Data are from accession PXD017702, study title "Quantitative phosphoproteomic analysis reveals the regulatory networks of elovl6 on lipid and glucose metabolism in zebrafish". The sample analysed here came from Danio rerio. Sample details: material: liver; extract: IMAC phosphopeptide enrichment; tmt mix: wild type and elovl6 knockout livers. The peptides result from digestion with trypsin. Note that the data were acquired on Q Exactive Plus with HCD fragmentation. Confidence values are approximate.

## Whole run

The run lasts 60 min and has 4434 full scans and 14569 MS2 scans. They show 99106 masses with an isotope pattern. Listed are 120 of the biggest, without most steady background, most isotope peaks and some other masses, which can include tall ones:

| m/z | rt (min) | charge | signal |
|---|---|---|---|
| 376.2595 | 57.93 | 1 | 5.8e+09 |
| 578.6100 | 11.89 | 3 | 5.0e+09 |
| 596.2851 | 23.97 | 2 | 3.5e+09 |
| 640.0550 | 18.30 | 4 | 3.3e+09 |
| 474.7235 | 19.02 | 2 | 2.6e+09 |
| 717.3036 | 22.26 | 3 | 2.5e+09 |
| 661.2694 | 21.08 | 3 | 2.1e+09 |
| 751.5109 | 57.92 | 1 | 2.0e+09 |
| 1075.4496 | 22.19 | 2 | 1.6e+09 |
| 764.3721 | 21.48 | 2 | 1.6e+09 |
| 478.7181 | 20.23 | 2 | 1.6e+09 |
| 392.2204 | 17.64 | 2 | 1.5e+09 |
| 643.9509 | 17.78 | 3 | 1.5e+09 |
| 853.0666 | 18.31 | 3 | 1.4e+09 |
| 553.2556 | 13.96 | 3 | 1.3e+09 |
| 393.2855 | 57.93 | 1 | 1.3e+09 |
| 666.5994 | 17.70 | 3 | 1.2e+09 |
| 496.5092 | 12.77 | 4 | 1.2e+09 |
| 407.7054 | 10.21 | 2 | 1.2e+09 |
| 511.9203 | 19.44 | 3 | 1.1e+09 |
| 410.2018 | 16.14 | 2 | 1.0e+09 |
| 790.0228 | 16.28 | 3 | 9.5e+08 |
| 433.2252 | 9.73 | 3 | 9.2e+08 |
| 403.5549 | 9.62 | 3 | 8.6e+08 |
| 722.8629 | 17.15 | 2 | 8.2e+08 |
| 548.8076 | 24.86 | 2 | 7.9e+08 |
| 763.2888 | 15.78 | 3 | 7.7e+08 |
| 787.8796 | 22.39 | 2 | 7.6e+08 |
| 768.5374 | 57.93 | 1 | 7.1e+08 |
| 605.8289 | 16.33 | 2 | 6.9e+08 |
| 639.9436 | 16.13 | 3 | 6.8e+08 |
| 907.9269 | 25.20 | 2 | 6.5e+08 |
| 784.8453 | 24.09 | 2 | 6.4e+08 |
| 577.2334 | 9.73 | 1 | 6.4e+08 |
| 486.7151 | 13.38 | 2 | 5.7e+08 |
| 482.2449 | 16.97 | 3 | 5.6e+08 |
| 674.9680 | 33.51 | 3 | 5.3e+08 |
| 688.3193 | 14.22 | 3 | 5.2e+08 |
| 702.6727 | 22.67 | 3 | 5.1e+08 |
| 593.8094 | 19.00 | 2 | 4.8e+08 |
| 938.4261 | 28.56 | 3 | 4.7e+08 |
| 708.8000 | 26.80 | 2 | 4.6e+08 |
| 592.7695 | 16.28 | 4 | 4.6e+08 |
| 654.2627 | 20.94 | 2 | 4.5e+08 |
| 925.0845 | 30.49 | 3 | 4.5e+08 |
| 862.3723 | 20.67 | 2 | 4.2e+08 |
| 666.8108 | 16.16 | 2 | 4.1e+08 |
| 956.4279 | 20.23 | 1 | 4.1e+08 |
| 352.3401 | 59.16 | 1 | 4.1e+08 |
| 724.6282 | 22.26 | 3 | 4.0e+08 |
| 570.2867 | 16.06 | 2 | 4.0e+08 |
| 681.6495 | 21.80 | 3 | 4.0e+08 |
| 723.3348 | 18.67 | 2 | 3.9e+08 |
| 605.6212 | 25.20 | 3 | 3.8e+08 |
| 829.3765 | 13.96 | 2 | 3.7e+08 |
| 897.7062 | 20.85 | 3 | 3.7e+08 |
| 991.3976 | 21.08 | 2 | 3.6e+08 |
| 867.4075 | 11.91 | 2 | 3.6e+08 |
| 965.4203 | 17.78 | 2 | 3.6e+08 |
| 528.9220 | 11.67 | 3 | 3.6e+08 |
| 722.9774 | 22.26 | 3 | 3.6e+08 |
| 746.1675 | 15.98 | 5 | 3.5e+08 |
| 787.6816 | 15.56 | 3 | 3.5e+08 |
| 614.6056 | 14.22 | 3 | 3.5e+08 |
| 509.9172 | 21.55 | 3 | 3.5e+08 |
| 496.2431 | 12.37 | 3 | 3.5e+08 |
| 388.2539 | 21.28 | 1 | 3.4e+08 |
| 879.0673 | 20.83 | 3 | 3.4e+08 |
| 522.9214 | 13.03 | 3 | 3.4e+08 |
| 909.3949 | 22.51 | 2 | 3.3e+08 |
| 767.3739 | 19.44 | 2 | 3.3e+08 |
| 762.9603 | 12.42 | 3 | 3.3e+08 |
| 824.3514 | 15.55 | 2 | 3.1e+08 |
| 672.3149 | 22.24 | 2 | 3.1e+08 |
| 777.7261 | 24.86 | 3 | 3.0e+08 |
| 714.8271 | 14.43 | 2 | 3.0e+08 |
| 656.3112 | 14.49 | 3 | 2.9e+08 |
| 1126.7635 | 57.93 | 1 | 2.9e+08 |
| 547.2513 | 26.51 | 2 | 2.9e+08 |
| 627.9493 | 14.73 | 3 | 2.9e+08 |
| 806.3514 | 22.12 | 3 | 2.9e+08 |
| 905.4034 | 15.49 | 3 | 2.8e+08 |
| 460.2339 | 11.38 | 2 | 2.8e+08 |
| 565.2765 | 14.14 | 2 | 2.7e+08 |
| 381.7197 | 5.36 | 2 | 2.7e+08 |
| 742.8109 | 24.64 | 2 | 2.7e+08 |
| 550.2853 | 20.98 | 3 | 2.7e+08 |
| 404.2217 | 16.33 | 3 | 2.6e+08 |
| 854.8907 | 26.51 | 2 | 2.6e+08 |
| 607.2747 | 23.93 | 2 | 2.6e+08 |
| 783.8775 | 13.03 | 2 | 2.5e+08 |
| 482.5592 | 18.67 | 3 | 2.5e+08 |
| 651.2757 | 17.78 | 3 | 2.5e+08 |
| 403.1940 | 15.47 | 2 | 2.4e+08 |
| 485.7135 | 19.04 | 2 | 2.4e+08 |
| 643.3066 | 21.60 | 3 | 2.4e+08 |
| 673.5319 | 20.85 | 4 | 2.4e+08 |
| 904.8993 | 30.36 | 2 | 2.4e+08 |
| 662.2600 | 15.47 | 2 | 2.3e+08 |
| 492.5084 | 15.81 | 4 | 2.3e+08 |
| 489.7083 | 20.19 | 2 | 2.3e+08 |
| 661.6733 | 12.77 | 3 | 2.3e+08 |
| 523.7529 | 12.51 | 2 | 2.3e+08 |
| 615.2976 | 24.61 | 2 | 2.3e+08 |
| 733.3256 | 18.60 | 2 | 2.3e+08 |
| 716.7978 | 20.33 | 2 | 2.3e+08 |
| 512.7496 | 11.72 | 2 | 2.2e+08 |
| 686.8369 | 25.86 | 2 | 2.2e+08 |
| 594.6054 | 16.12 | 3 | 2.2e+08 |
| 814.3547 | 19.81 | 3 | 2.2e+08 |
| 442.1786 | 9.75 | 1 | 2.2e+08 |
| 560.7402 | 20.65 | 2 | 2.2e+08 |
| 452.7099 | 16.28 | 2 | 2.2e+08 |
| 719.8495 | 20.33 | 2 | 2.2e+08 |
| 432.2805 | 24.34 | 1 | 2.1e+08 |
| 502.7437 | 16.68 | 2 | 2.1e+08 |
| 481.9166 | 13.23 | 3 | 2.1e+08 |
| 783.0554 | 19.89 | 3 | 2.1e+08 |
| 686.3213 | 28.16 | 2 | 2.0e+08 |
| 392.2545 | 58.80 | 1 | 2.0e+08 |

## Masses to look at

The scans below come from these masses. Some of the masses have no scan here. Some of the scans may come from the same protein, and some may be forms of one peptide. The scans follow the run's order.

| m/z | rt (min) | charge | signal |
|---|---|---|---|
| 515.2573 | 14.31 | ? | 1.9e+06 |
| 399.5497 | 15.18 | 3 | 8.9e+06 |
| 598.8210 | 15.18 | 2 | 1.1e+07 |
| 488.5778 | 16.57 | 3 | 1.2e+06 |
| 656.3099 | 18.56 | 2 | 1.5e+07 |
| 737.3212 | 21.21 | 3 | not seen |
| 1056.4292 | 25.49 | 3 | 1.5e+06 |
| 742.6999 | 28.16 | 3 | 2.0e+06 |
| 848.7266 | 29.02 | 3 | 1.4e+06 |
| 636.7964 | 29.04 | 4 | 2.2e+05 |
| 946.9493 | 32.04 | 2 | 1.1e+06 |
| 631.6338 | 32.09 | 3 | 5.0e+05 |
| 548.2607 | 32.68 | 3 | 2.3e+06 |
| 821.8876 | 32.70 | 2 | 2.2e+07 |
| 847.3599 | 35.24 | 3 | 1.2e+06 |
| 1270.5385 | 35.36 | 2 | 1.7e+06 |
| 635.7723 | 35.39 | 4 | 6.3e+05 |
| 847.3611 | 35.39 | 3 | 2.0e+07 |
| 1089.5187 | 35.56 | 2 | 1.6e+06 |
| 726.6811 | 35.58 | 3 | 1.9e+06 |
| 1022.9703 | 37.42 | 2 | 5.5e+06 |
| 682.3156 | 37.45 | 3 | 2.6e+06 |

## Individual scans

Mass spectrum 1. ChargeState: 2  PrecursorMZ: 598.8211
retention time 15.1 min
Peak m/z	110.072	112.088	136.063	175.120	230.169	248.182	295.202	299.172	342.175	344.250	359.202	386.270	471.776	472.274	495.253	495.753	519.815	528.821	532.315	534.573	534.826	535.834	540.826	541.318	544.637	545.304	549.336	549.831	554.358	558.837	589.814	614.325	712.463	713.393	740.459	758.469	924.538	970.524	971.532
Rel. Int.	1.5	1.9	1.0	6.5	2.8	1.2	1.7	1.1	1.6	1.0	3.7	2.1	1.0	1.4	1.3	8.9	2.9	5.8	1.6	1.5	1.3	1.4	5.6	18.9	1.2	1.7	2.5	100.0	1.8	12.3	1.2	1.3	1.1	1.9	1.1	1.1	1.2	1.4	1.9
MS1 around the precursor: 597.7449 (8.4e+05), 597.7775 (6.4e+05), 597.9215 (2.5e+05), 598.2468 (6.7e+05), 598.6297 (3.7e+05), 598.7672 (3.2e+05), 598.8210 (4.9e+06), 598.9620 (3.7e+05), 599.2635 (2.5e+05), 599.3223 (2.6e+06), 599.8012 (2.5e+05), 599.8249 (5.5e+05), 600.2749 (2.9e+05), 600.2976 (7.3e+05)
Assigned peaks:
175.120  y1
359.202  y3
545.304  y5
386.270  b1
342.175  y3-NH3
614.325  y6-H3PO4
713.393  y7-H3PO4
554.358  b3-H3PO4
740.459  b5-H3PO4
924.538  b7-H3PO4
549.831  precursor-H3PO4 2+
589.814  precursor-H2O 2+
112.088  immonium R-NH3
230.169  intact tag
Best match: [TMT6plex]-RVS[Phospho]SVPSR
Estimated confidence: strong
Source protein: Plakophilin-4 isoform X1 (pkp4, A0AB32TXB9)

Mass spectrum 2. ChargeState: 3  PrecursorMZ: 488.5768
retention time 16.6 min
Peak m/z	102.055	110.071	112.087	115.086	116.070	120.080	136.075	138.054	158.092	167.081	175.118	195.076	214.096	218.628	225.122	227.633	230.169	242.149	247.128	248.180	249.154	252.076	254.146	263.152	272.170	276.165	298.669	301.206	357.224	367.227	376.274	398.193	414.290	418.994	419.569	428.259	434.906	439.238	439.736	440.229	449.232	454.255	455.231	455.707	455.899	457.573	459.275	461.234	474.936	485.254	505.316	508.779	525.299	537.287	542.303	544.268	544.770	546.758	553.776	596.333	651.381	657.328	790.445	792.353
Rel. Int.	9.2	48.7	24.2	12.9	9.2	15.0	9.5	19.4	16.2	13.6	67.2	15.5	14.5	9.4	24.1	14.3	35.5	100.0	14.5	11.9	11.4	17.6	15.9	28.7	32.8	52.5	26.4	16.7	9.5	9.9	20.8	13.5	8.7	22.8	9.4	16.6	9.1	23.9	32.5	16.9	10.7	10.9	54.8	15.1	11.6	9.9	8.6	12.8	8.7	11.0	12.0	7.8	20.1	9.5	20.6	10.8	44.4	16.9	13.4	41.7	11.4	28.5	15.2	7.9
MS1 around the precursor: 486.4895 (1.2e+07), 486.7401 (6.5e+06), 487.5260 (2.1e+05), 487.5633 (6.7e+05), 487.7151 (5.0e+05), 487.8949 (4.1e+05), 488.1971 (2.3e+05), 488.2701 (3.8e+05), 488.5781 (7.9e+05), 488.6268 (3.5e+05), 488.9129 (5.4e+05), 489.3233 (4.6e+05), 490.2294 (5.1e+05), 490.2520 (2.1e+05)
Assigned peaks:
175.118  y1
367.227  b1
454.255  b2
227.633  b2 2+
525.299  b3
263.152  b3 2+
596.333  b4
298.669  b4 2+
158.092  y1-NH3
357.224  y3-H3PO4
428.259  y4-H3PO4
542.303  y5-H3PO4
657.328  y6-H3PO4
218.628  b2-H2O 2+
254.146  b3-H2O 2+
461.234  b7-NH3 2+
110.071  immonium H
112.087  immonium R-NH3
230.169  intact tag
Best match: [TMT6plex]-HSAALDNAVT[Phospho]R
Estimated confidence: very strong
Source protein: Plakophilin-4 isoform X1 (pkp4, A0AB32TXB9)

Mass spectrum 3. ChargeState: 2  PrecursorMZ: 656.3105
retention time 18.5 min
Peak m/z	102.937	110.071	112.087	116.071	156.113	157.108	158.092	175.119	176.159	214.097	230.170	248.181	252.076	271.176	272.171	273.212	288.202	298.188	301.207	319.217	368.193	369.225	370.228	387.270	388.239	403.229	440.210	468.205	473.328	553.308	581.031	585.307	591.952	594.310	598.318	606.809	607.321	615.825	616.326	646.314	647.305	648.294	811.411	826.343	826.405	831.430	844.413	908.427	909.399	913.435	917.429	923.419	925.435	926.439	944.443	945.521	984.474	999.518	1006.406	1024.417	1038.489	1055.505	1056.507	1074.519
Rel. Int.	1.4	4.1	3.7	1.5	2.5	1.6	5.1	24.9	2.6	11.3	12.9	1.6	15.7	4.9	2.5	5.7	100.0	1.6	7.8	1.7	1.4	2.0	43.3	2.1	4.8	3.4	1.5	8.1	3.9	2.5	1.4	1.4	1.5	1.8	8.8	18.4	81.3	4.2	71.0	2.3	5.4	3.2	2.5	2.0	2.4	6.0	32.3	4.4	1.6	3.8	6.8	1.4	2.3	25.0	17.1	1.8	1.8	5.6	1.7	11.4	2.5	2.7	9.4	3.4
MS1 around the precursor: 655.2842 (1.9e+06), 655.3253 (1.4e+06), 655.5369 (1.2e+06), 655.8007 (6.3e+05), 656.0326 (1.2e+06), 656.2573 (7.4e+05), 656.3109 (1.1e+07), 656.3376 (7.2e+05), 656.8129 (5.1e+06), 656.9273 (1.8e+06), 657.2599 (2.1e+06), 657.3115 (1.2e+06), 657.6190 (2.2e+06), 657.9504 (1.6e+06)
Assigned peaks:
175.119  y1
288.202  y2
403.229  y3
646.314  y5
844.413  y7
301.207  b1
468.205  b2
909.399  b6
1024.417  b7
157.108  y1-H2O
158.092  y1-NH3
271.176  y2-NH3
826.405  y7-H2O
913.435  y8-H3PO4
370.228  b2-H3PO4
648.294  b4-H2O
811.411  b6-H3PO4
926.439  b7-H3PO4
1006.406  b7-H2O
273.212  a1
440.210  a2
607.321  precursor-H3PO4 2+
647.305  precursor-H2O 2+
112.087  immonium R-NH3
230.170  intact tag
Best match: [TMT6plex]-AS[Phospho]PTNEDLR
Estimated confidence: very strong
Source protein: Arginine-glutamic acid dipeptide repeats protein isoform X1 (rerea, A0AC58ILD3)

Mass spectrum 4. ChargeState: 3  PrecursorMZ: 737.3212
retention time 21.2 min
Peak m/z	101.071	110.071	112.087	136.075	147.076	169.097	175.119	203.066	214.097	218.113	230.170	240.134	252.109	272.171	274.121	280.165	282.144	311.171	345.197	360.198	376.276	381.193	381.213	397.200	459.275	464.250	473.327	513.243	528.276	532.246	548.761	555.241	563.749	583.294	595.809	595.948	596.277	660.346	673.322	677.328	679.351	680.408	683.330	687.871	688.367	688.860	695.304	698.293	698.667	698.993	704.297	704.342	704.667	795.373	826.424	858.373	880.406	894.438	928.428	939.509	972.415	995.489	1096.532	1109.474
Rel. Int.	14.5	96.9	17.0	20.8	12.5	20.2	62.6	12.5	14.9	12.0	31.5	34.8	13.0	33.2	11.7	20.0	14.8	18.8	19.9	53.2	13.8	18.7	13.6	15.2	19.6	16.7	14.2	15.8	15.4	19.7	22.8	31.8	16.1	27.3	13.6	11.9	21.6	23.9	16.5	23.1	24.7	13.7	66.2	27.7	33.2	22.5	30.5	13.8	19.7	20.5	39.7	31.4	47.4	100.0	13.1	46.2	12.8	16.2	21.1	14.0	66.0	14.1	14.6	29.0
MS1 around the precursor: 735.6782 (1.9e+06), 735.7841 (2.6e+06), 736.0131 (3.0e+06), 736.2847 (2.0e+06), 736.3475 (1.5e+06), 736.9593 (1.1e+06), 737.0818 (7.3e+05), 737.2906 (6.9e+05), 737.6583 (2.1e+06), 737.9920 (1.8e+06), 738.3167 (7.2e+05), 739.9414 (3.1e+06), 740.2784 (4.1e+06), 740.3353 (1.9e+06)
Assigned peaks:
175.119  y1
360.198  y3
532.246  y5
695.304  y6
858.373  y7
972.415  y8
1109.474  y9
555.241  y9 2+
459.275  b2
704.667  precursor-H3PO4 3+
101.071  immonium Q
110.071  immonium H
112.087  immonium R-NH3
136.075  immonium Y
230.170  intact tag
Best match: [TMT6plex]-TQS[Phospho]SM[Oxidation]QLHNYYGDANR
Estimated confidence: weak
Could also be: [TMT6plex]-TQSS[Phospho]M[Oxidation]QLHNYYGDANR (very weak)
Source protein: Plakophilin-4 isoform X1 (pkp4, A0AB32TXB9)

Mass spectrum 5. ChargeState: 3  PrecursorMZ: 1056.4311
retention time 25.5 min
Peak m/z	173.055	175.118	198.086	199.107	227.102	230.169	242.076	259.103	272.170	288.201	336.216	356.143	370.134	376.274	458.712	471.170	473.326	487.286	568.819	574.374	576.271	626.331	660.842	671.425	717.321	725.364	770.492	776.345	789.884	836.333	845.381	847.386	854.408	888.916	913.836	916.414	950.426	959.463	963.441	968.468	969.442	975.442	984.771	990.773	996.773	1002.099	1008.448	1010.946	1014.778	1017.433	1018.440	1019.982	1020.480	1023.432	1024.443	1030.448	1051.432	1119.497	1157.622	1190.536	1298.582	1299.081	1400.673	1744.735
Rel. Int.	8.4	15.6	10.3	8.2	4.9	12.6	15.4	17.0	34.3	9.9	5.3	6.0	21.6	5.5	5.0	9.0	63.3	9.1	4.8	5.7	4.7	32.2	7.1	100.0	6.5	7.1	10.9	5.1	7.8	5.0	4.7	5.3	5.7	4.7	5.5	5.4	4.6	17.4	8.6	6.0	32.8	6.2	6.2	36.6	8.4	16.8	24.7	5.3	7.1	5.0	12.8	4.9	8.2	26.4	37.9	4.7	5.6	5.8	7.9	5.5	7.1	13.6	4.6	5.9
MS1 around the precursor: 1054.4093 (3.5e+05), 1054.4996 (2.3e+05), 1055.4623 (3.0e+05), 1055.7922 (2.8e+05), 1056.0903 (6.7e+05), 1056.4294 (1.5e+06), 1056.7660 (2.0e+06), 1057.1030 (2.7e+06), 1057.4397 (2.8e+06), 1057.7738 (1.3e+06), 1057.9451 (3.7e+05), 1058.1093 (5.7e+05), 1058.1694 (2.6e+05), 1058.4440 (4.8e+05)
Assigned peaks:
175.118  y1
288.201  y2
950.426  y7
487.286  b5 2+
568.819  b6 2+
626.331  b7 2+
660.842  b8-H3PO4 2+
725.364  b9-H3PO4 2+
789.884  b10-H3PO4 2+
854.408  b11-H3PO4 2+
1023.432  precursor-H3PO4 3+
230.169  intact tag
Best match: [TMT6plex]-EK[TMT6plex]AGEYDS[Phospho]EEES[Phospho]EDEEM[Oxidation]QEIR picked at isotope +1
Estimated confidence: very strong
Source protein: Nucleolar GTP-binding protein 1 (gtpbp4, Q7ZVR0)

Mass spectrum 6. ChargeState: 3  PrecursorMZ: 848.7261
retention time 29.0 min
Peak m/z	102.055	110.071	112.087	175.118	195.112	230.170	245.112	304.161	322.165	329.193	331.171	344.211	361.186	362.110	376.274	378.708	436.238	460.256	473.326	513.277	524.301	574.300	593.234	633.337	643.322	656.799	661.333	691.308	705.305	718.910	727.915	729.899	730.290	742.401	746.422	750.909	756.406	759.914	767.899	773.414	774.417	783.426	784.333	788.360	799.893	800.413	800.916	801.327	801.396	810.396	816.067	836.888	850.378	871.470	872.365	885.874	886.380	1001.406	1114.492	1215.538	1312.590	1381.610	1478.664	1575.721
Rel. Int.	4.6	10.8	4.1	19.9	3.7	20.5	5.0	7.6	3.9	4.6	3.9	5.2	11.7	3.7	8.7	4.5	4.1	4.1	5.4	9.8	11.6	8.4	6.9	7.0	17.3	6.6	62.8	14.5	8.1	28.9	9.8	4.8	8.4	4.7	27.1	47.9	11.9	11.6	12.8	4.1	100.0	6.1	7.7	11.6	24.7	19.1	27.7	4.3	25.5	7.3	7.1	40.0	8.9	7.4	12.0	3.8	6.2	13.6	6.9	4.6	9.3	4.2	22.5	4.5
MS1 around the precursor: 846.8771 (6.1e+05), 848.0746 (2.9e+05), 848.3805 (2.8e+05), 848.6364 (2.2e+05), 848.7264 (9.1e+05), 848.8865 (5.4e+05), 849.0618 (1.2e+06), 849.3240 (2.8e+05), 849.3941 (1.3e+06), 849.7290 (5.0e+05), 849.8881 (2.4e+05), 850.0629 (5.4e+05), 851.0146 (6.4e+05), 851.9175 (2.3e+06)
Assigned peaks:
175.118  y1
304.161  y2
593.234  y4
730.290  y5
801.327  y6
872.365  y7
1001.406  y8
1114.492  y9
1215.538  y10
1312.590  y11
656.799  y11 2+
885.874  y15 2+
460.256  b2
574.300  b3
661.333  b4
774.417  b5
871.470  b6
1381.610  y12-H3PO4
691.308  y12-H3PO4 2+
1478.664  y13-H3PO4
1575.721  y14-H3PO4
788.360  y14-H3PO4 2+
836.888  y15-H3PO4 2+
643.322  b4-H2O
756.406  b5-H2O
633.337  a4
746.422  a5
816.067  precursor-H3PO4 3+
195.112  int(PP)
362.110  int(PPS[Phospho])
102.055  immonium E
110.071  immonium H
112.087  immonium R-NH3
230.170  intact tag
886.380  y15 2+ iso1
Best match: [TMT6plex]-TENSLPPPS[Phospho]PTLEAAHC[Carbamidomethyl]EER
Estimated confidence: very strong
Source protein: Rab GTPase-binding effector protein 2 (rabep2, F1Q793)

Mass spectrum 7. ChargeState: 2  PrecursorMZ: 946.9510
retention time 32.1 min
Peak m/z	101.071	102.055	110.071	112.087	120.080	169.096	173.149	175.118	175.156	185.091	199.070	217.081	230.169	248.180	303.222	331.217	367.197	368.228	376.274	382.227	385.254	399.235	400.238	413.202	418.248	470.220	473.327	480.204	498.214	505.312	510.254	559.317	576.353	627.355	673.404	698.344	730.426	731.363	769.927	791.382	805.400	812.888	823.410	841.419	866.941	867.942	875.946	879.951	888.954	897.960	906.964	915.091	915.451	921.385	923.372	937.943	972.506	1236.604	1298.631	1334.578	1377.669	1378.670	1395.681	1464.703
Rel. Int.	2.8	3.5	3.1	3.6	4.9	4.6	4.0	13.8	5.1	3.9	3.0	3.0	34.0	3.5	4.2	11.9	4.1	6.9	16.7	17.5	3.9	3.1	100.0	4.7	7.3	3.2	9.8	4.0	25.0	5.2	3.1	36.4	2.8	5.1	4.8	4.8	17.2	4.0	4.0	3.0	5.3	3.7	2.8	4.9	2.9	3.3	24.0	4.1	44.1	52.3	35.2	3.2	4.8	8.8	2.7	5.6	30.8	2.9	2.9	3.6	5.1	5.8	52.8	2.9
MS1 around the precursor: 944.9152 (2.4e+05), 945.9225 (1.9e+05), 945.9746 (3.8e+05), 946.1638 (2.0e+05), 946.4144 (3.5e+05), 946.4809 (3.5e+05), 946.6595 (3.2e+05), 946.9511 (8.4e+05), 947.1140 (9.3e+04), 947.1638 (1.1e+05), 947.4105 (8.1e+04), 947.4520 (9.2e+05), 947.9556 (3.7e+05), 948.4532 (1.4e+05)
Assigned peaks:
175.118  y1
385.254  y3
559.317  y5
731.363  y7
972.506  y10
1298.631  y13
1395.681  y14
698.344  y14 2+
331.217  b1
498.214  b2
921.385  b6
1334.578  b11
368.228  y3-NH3
1377.669  y14-H2O
1464.703  y15-H3PO4
400.238  b2-H3PO4
480.204  b2-H2O
823.410  b6-H3PO4
1236.604  b11-H3PO4
303.222  a1
470.220  a2
897.960  precursor-H3PO4 2+
937.943  precursor-H2O 2+
185.091  int(SP)
112.087  immonium R-NH3
230.169  intact tag
1378.670  y14-H2O iso1
Best match: [TMT6plex]-TS[Phospho]PPNDGALGDSSPLR
Estimated confidence: very strong
Source protein: Rab GTPase-binding effector protein 2 (rabep2, F1Q793)

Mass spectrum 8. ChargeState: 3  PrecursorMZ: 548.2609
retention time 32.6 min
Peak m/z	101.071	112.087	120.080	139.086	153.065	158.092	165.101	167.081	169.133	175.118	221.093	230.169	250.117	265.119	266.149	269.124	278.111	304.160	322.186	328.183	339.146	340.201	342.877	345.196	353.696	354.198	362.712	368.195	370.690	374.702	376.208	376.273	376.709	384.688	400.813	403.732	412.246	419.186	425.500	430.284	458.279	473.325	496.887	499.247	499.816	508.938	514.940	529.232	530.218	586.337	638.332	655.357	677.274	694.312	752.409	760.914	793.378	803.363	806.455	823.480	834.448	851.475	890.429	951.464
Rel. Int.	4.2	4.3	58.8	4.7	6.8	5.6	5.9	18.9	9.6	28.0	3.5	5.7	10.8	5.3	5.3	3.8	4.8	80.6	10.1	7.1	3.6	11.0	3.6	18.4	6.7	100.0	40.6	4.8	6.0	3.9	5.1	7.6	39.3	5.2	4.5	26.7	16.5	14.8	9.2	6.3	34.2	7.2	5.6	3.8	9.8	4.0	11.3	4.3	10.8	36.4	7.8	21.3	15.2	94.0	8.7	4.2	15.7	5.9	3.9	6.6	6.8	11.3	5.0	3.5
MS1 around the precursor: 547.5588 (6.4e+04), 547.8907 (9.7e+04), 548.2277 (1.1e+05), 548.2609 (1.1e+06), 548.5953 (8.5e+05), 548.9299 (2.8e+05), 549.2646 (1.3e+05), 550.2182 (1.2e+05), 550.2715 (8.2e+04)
Assigned peaks:
175.118  y1
304.160  y2
419.186  y3
694.312  y5
793.378  y6
890.429  y7
345.196  b1
458.279  b2
586.337  b3
158.092  y1-NH3
529.232  y4-H2O
530.218  y4-NH3
265.119  y4-H2O 2+
339.146  y5-NH3 2+
655.357  b4-H3PO4
752.409  b5-H3PO4
851.475  b6-H3PO4
430.284  a2
101.071  immonium Q
112.087  immonium R-NH3
120.080  immonium F
230.169  intact tag
Best match: [TMT6plex]-DLQS[Phospho]PVFQDER
Estimated confidence: very strong
Source protein: Inhibitor of Bruton tyrosine kinase (ibtk, A0AA52Z2H7)

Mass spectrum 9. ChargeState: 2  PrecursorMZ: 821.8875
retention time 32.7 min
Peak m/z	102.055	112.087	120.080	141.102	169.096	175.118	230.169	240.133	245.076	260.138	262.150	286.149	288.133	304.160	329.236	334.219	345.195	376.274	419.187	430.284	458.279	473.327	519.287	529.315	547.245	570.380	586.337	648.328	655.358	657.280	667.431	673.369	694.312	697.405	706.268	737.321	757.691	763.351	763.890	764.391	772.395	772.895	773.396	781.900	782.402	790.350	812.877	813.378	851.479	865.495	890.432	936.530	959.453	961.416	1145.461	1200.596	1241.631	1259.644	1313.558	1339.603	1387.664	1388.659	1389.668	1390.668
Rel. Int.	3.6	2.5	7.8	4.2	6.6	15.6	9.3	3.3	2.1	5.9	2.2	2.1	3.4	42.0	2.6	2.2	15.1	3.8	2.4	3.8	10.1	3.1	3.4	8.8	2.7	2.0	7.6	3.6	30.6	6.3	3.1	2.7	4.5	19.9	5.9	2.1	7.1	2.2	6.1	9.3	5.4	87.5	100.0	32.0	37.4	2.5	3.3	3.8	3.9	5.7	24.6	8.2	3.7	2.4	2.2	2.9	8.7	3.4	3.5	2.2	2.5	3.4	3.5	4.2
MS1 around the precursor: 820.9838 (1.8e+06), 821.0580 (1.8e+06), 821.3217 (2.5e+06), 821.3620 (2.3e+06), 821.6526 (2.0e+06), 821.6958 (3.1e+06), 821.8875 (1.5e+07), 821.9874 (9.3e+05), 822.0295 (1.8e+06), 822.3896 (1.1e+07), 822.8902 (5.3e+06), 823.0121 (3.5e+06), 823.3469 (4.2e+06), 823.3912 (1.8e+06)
The same neutral mass as scan 8, at another charge and at about the same time. Recurring here: scan 8's b1, b2, b3, y1, y2, y3, y5 and y7.
Assigned peaks:
175.118  y1
304.160  y2
419.187  y3
547.245  y4
694.312  y5
890.432  y7
345.195  b1
458.279  b2
586.337  b3
1339.603  b9
286.149  y2-H2O
959.453  y8-H3PO4
1200.596  y10-H3PO4
655.358  b4-H3PO4
851.479  b6-H3PO4
1241.631  b9-H3PO4
430.284  a2
772.895  precursor-H3PO4 2+
812.877  precursor-H2O 2+
245.076  int(DE)
102.055  immonium E
112.087  immonium R-NH3
120.080  immonium F
230.169  intact tag
773.396  precursor-H3PO4 2+ iso1
813.378  precursor-H2O 2+ iso1
Best match: [TMT6plex]-DLQS[Phospho]PVFQDER
Estimated confidence: very strong
Source protein: Inhibitor of Bruton tyrosine kinase (ibtk, A0AA52Z2H7)

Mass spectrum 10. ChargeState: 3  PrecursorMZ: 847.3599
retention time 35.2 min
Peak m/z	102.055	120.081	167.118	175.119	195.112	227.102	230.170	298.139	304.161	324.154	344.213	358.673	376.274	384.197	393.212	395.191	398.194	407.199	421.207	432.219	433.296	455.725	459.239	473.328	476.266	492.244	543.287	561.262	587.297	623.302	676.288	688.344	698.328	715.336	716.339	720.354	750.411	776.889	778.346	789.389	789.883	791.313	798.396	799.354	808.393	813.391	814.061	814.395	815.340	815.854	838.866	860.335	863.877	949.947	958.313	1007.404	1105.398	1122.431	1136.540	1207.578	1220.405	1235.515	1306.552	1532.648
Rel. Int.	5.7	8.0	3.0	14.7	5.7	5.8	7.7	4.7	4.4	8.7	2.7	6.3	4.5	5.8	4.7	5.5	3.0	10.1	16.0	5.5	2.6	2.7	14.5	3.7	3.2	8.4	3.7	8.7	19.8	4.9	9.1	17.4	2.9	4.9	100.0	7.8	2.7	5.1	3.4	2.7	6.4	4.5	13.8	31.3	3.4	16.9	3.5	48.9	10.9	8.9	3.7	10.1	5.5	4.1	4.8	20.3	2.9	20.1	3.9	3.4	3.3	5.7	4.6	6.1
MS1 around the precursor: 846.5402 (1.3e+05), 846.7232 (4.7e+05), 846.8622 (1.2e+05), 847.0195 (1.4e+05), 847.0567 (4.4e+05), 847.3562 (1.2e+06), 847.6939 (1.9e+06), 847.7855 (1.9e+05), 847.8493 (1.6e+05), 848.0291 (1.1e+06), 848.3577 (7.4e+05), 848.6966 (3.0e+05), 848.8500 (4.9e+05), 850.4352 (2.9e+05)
Assigned peaks:
175.119  y1
304.161  y2
432.219  y3
561.262  y4
676.288  y5
791.313  y6
958.313  y7
1220.405  y9
344.213  b1
459.239  b2
587.297  b3
716.339  b4
813.391  b5
1136.540  b8
1207.578  b9
860.335  y7-H3PO4
1007.404  y8-H3PO4
1122.431  y9-H3PO4
1235.515  y10-H3PO4
1306.552  y11-H3PO4
1532.648  y13-H3PO4
863.877  y15-H3PO4 2+
698.328  b4-H2O
688.344  a4
167.118  int(PP-CO)
195.112  int(PP)
227.102  int(EP)
298.139  int(PEA)
324.154  int(EPP)
395.191  int(PPEA)
421.207  int(EPPP)
492.244  int(PPPEA)
623.302  int(PPEALD)
102.055  immonium E
120.081  immonium F
230.170  intact tag
Best match: [TMT6plex]-NDQEPPPEALDFS[Phospho]DDEQER
Estimated confidence: very strong
Source protein: H/ACA ribonucleoprotein complex non-core subunit NAF1 (naf1, F1QXL6)

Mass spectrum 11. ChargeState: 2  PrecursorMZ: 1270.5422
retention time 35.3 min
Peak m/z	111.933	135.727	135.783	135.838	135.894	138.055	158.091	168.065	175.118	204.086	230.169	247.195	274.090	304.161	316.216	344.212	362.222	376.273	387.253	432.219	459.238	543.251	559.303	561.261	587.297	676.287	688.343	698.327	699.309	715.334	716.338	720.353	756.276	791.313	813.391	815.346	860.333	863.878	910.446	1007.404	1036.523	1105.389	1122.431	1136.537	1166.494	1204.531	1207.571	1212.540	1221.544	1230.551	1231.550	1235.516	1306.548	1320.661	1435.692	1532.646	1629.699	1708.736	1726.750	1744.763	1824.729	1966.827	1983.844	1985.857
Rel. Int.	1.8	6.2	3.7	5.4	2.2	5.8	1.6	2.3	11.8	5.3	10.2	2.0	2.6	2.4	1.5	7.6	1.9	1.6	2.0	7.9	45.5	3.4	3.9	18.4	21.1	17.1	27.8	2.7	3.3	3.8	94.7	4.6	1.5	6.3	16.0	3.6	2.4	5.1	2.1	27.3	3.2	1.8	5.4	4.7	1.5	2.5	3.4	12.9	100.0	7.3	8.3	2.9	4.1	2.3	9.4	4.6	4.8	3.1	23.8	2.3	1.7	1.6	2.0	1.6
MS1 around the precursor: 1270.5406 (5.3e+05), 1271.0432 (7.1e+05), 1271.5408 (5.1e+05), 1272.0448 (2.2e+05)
The same neutral mass as scan 10, at another charge and at about the same time. Recurring here: scan 10's b8, b9, y1, y2, y3, y4, y5 and y6.
Assigned peaks:
175.118  y1
304.161  y2
432.219  y3
561.261  y4
676.287  y5
791.313  y6
1105.389  y8
1824.729  y15
344.212  b1
459.238  b2
587.297  b3
716.338  b4
813.391  b5
910.446  b6
1136.537  b8
1207.571  b9
1320.661  b10
1435.692  b11
158.091  y1-NH3
543.251  y4-H2O
860.333  y7-H3PO4
1007.404  y8-H3PO4
1122.431  y9-H3PO4
1235.516  y10-H3PO4
1306.548  y11-H3PO4
1532.646  y13-H3PO4
1629.699  y14-H3PO4
815.346  y14-H3PO4 2+
1726.750  y15-H3PO4
863.878  y15-H3PO4 2+
1983.844  y17-H3PO4
698.327  b4-H2O
699.309  b4-NH3
316.216  a1
559.303  a3
688.343  a4
1221.544  precursor-H3PO4 2+
230.169  intact tag
Best match: [TMT6plex]-NDQEPPPEALDFS[Phospho]DDEQER
Estimated confidence: very strong
Source protein: H/ACA ribonucleoprotein complex non-core subunit NAF1 (naf1, F1QXL6)

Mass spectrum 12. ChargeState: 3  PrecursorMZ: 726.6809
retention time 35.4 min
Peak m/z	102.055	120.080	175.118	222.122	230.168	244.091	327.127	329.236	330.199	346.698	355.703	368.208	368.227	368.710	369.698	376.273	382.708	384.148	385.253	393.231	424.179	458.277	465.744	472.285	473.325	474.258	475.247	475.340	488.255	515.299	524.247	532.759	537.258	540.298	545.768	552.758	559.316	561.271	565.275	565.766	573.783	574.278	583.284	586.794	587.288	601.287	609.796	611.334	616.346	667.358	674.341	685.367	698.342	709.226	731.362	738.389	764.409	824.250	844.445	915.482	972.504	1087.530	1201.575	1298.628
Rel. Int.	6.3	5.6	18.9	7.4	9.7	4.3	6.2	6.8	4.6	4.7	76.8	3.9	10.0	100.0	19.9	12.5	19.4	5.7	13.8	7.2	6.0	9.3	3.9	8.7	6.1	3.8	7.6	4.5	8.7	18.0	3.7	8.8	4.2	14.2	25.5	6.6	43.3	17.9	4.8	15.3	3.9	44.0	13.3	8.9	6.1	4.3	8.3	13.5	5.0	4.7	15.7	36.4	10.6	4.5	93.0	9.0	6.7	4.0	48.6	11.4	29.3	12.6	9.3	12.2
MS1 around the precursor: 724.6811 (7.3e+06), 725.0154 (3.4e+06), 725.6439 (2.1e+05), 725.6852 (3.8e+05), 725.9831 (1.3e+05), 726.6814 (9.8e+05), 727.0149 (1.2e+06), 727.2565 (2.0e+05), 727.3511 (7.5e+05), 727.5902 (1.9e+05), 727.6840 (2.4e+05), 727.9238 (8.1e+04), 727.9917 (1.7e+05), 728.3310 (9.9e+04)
Relative to scan 7, the neutral mass is about 285.13 Da heavier. The peaks in common include scan 7's y1, y3, y5, y7, y10, y13 and y14 2+. Moved by the same mass: that scan's b1 to 616.346 (b4 here).
Assigned peaks:
175.118  y1
385.253  y3
472.285  y4
559.316  y5
674.341  y6
731.362  y7
844.445  y8
915.482  y9
972.504  y10
1087.530  y11
1201.575  y12
601.287  y12 2+
1298.628  y13
698.342  y14 2+
329.236  b1
458.277  b2
515.299  b3
616.346  b4
368.227  y3-NH3
685.367  b5-H3PO4
244.091  int(DGA)
327.127  int(PND)
384.148  int(PNDG)
424.179  int(PPND)
102.055  immonium E
230.168  intact tag
Best match: [TMT6plex]-VEGTS[Phospho]PPNDGALGDSSPLR
Estimated confidence: very strong
Source protein: Rab GTPase-binding effector protein 2 (rabep2, F1Q793)

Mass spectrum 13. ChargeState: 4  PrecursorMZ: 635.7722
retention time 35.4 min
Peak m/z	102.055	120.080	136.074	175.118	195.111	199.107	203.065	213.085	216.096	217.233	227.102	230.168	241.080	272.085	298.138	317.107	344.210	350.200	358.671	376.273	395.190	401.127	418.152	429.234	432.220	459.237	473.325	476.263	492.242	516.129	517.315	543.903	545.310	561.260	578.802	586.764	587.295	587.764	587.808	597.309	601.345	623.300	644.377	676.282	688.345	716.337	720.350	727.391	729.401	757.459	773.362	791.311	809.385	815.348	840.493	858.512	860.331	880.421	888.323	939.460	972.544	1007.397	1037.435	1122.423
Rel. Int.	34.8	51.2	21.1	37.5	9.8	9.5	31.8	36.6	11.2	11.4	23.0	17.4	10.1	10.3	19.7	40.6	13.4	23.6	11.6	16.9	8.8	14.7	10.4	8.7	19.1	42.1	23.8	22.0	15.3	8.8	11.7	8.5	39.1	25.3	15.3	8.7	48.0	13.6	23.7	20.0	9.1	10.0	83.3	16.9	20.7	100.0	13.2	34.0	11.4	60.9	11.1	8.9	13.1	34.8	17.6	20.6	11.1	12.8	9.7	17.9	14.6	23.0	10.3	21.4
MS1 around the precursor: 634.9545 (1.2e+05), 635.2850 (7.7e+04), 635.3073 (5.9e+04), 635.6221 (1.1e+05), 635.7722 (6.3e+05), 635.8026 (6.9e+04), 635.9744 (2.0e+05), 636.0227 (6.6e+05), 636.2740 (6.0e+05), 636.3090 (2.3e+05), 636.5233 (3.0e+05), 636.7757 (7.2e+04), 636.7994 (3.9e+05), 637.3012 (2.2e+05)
Same neutral mass as scan 10, at another charge and at about the same time. Shared peaks include scan 10's b2, b3, b4, y1, y3, y4, y5 and y6.
Assigned peaks:
175.118  y1
432.220  y3
561.260  y4
676.282  y5
791.311  y6
344.210  b1
459.237  b2
587.295  b3
716.337  b4
860.331  y7-H3PO4
1007.397  y8-H3PO4
1122.423  y9-H3PO4
815.348  y14-H3PO4 2+
688.345  a4
298.138  int(PEA)
395.190  int(PPEA)
492.242  int(PPPEA)
623.300  int(PPEALD)
102.055  immonium E
120.080  immonium F
230.168  intact tag
Best match: [TMT6plex]-NDQEPPPEALDFS[Phospho]DDEQER
Estimated confidence: very strong
Source protein: H/ACA ribonucleoprotein complex non-core subunit NAF1 (naf1, F1QXL6)

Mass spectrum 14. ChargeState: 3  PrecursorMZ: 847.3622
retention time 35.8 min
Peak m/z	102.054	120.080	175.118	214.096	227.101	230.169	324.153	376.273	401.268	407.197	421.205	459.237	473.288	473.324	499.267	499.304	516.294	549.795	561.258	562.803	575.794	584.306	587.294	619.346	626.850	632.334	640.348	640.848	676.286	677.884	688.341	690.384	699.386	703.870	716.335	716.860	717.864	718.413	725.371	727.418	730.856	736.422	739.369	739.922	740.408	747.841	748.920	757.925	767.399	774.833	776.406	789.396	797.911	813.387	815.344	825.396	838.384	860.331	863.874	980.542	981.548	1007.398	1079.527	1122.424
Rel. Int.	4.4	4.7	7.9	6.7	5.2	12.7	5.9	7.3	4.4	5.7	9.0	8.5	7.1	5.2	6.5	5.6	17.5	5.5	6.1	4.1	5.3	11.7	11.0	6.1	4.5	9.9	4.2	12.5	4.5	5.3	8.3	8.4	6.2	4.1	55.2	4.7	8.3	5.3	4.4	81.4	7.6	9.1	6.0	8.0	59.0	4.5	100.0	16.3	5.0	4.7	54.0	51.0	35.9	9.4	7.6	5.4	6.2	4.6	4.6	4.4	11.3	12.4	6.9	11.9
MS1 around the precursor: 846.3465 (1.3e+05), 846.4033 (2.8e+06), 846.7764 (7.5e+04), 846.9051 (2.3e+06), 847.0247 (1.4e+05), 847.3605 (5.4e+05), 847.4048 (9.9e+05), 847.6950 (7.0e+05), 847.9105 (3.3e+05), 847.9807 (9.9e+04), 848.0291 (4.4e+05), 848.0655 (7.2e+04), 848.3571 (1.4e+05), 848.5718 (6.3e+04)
The same neutral mass as scan 11, in a different charge state and at about the same time. Shared peaks include scan 11's b2, b3, b4, b5, y1, y4 and y5.
Assigned peaks:
175.118  y1
561.258  y4
676.286  y5
459.237  b2
587.294  b3
716.335  b4
813.387  b5
860.331  y7-H3PO4
1007.398  y8-H3PO4
1122.424  y9-H3PO4
815.344  y14-H3PO4 2+
863.874  y15-H3PO4 2+
688.341  a4
102.054  immonium E
120.080  immonium F
230.169  intact tag
Best match: [TMT6plex]-NDQEPPPEALDFS[Phospho]DDEQER
Estimated confidence: very strong
Source protein: H/ACA ribonucleoprotein complex non-core subunit NAF1 (naf1, F1QXL6)

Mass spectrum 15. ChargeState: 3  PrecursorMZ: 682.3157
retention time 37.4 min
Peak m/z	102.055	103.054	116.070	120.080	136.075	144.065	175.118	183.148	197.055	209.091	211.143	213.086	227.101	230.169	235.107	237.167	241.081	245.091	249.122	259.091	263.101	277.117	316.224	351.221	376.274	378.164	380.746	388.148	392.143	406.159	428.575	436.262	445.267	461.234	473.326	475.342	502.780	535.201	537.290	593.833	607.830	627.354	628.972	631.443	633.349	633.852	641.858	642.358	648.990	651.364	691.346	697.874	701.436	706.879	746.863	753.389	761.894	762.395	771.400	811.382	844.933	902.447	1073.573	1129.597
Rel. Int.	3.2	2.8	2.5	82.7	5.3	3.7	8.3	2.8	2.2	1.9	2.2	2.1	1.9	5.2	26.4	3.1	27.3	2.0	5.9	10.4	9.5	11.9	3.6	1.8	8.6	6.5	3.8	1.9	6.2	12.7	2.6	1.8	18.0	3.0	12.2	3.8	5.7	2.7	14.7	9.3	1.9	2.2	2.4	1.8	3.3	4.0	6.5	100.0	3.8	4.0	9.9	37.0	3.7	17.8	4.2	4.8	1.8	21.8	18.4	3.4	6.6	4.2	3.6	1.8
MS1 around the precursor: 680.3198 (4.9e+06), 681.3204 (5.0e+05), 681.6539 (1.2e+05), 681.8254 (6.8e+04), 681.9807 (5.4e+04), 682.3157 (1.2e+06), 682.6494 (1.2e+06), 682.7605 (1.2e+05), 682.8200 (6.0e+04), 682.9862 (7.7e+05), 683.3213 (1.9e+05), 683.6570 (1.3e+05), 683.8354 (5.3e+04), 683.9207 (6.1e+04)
Assigned peaks:
175.118  y1
631.443  y3
316.224  y3 2+
380.746  y4 2+
445.267  y5 2+
502.780  y6 2+
691.346  y9 2+
144.065  b1
259.091  b2
406.159  b3
535.201  b4
436.262  y5-H2O 2+
1073.573  y7-H3PO4
537.290  y7-H3PO4 2+
593.833  y8-H3PO4 2+
642.358  y9-H3PO4 2+
706.879  y10-H3PO4 2+
746.863  y10-H2O 2+
771.400  y11-H3PO4 2+
811.382  y11-H2O 2+
844.933  y12-H3PO4 2+
902.447  y13-H3PO4 2+
241.081  b2-H2O
388.148  b3-H2O
116.070  a1
378.164  a3
183.148  int(PL-CO)
209.091  int(EP-H2O)
211.143  int(PL)
227.101  int(EP)
235.107  int(DF-CO)
249.122  int(FE-CO)
263.101  int(DF)
277.117  int(FE)
392.143  int(DFE)
102.055  immonium E
120.080  immonium F
230.169  intact tag
Best match: [Acetyl]-TDFEEPLS[Phospho]DEEK[TMT6plex]VR
Estimated confidence: very strong
Source protein: F-actin-capping protein subunit alpha (capza1b, Q6ZM50)

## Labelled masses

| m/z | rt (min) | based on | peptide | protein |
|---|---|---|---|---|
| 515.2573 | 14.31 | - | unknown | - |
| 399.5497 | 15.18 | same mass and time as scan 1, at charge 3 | [TMT6plex]-RVS[Phospho]SVPSR | pkp4 |
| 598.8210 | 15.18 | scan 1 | [TMT6plex]-RVS[Phospho]SVPSR | pkp4 |
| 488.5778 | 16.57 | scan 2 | [TMT6plex]-HSAALDNAVT[Phospho]R | pkp4 |
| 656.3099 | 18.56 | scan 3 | [TMT6plex]-AS[Phospho]PTNEDLR | rerea |
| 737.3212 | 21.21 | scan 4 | [TMT6plex]-TQS[Phospho]SM[Oxidation]QLHNYYGDANR (site uncertain) | pkp4 |
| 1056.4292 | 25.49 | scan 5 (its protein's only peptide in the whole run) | [TMT6plex]-EK[TMT6plex]AGEYDS[Phospho]EEES[Phospho]EDEEM[Oxidation]QEIR picked at isotope +1 | gtpbp4 (rests on one peptide) |
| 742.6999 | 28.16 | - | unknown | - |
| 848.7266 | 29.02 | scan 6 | [TMT6plex]-TENSLPPPS[Phospho]PTLEAAHC[Carbamidomethyl]EER | rabep2 |
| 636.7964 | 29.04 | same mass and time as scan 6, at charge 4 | [TMT6plex]-TENSLPPPS[Phospho]PTLEAAHC[Carbamidomethyl]EER | rabep2 |
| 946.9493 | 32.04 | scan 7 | [TMT6plex]-TS[Phospho]PPNDGALGDSSPLR | rabep2 |
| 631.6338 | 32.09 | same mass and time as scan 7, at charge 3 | [TMT6plex]-TS[Phospho]PPNDGALGDSSPLR | rabep2 |
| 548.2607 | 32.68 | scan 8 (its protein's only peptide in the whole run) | [TMT6plex]-DLQS[Phospho]PVFQDER | ibtk (rests on one peptide) |
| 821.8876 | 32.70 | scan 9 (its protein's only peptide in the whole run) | [TMT6plex]-DLQS[Phospho]PVFQDER | ibtk (rests on one peptide) |
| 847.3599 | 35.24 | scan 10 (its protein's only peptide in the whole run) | [TMT6plex]-NDQEPPPEALDFS[Phospho]DDEQER | naf1 (rests on one peptide) |
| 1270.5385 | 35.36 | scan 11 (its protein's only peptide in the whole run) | [TMT6plex]-NDQEPPPEALDFS[Phospho]DDEQER | naf1 (rests on one peptide) |
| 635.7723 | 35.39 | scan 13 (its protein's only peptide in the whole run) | [TMT6plex]-NDQEPPPEALDFS[Phospho]DDEQER | naf1 (rests on one peptide) |
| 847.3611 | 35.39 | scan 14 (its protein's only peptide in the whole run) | [TMT6plex]-NDQEPPPEALDFS[Phospho]DDEQER | naf1 (rests on one peptide) |
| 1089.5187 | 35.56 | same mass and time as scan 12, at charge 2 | [TMT6plex]-VEGTS[Phospho]PPNDGALGDSSPLR | rabep2 |
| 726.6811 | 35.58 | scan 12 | [TMT6plex]-VEGTS[Phospho]PPNDGALGDSSPLR | rabep2 |
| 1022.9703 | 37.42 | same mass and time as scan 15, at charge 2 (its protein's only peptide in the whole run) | [Acetyl]-TDFEEPLS[Phospho]DEEK[TMT6plex]VR | capza1b (rests on one peptide) |
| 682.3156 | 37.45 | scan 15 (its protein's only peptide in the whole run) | [Acetyl]-TDFEEPLS[Phospho]DEEK[TMT6plex]VR | capza1b (rests on one peptide) |

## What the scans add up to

- Scans 1, 2 and 4: 3 peptides of Plakophilin-4 isoform X1 (pkp4, A0AB32TXB9). These scans cover residues 210-217, 452-462 and 1017-1032 of its 1142 residues.
- Scans 6, 7 and 12: 3 peptides of Rab GTPase-binding effector protein 2 (rabep2, F1Q793). These scans cover residues 110-128 and 318-337 of its 483 residues.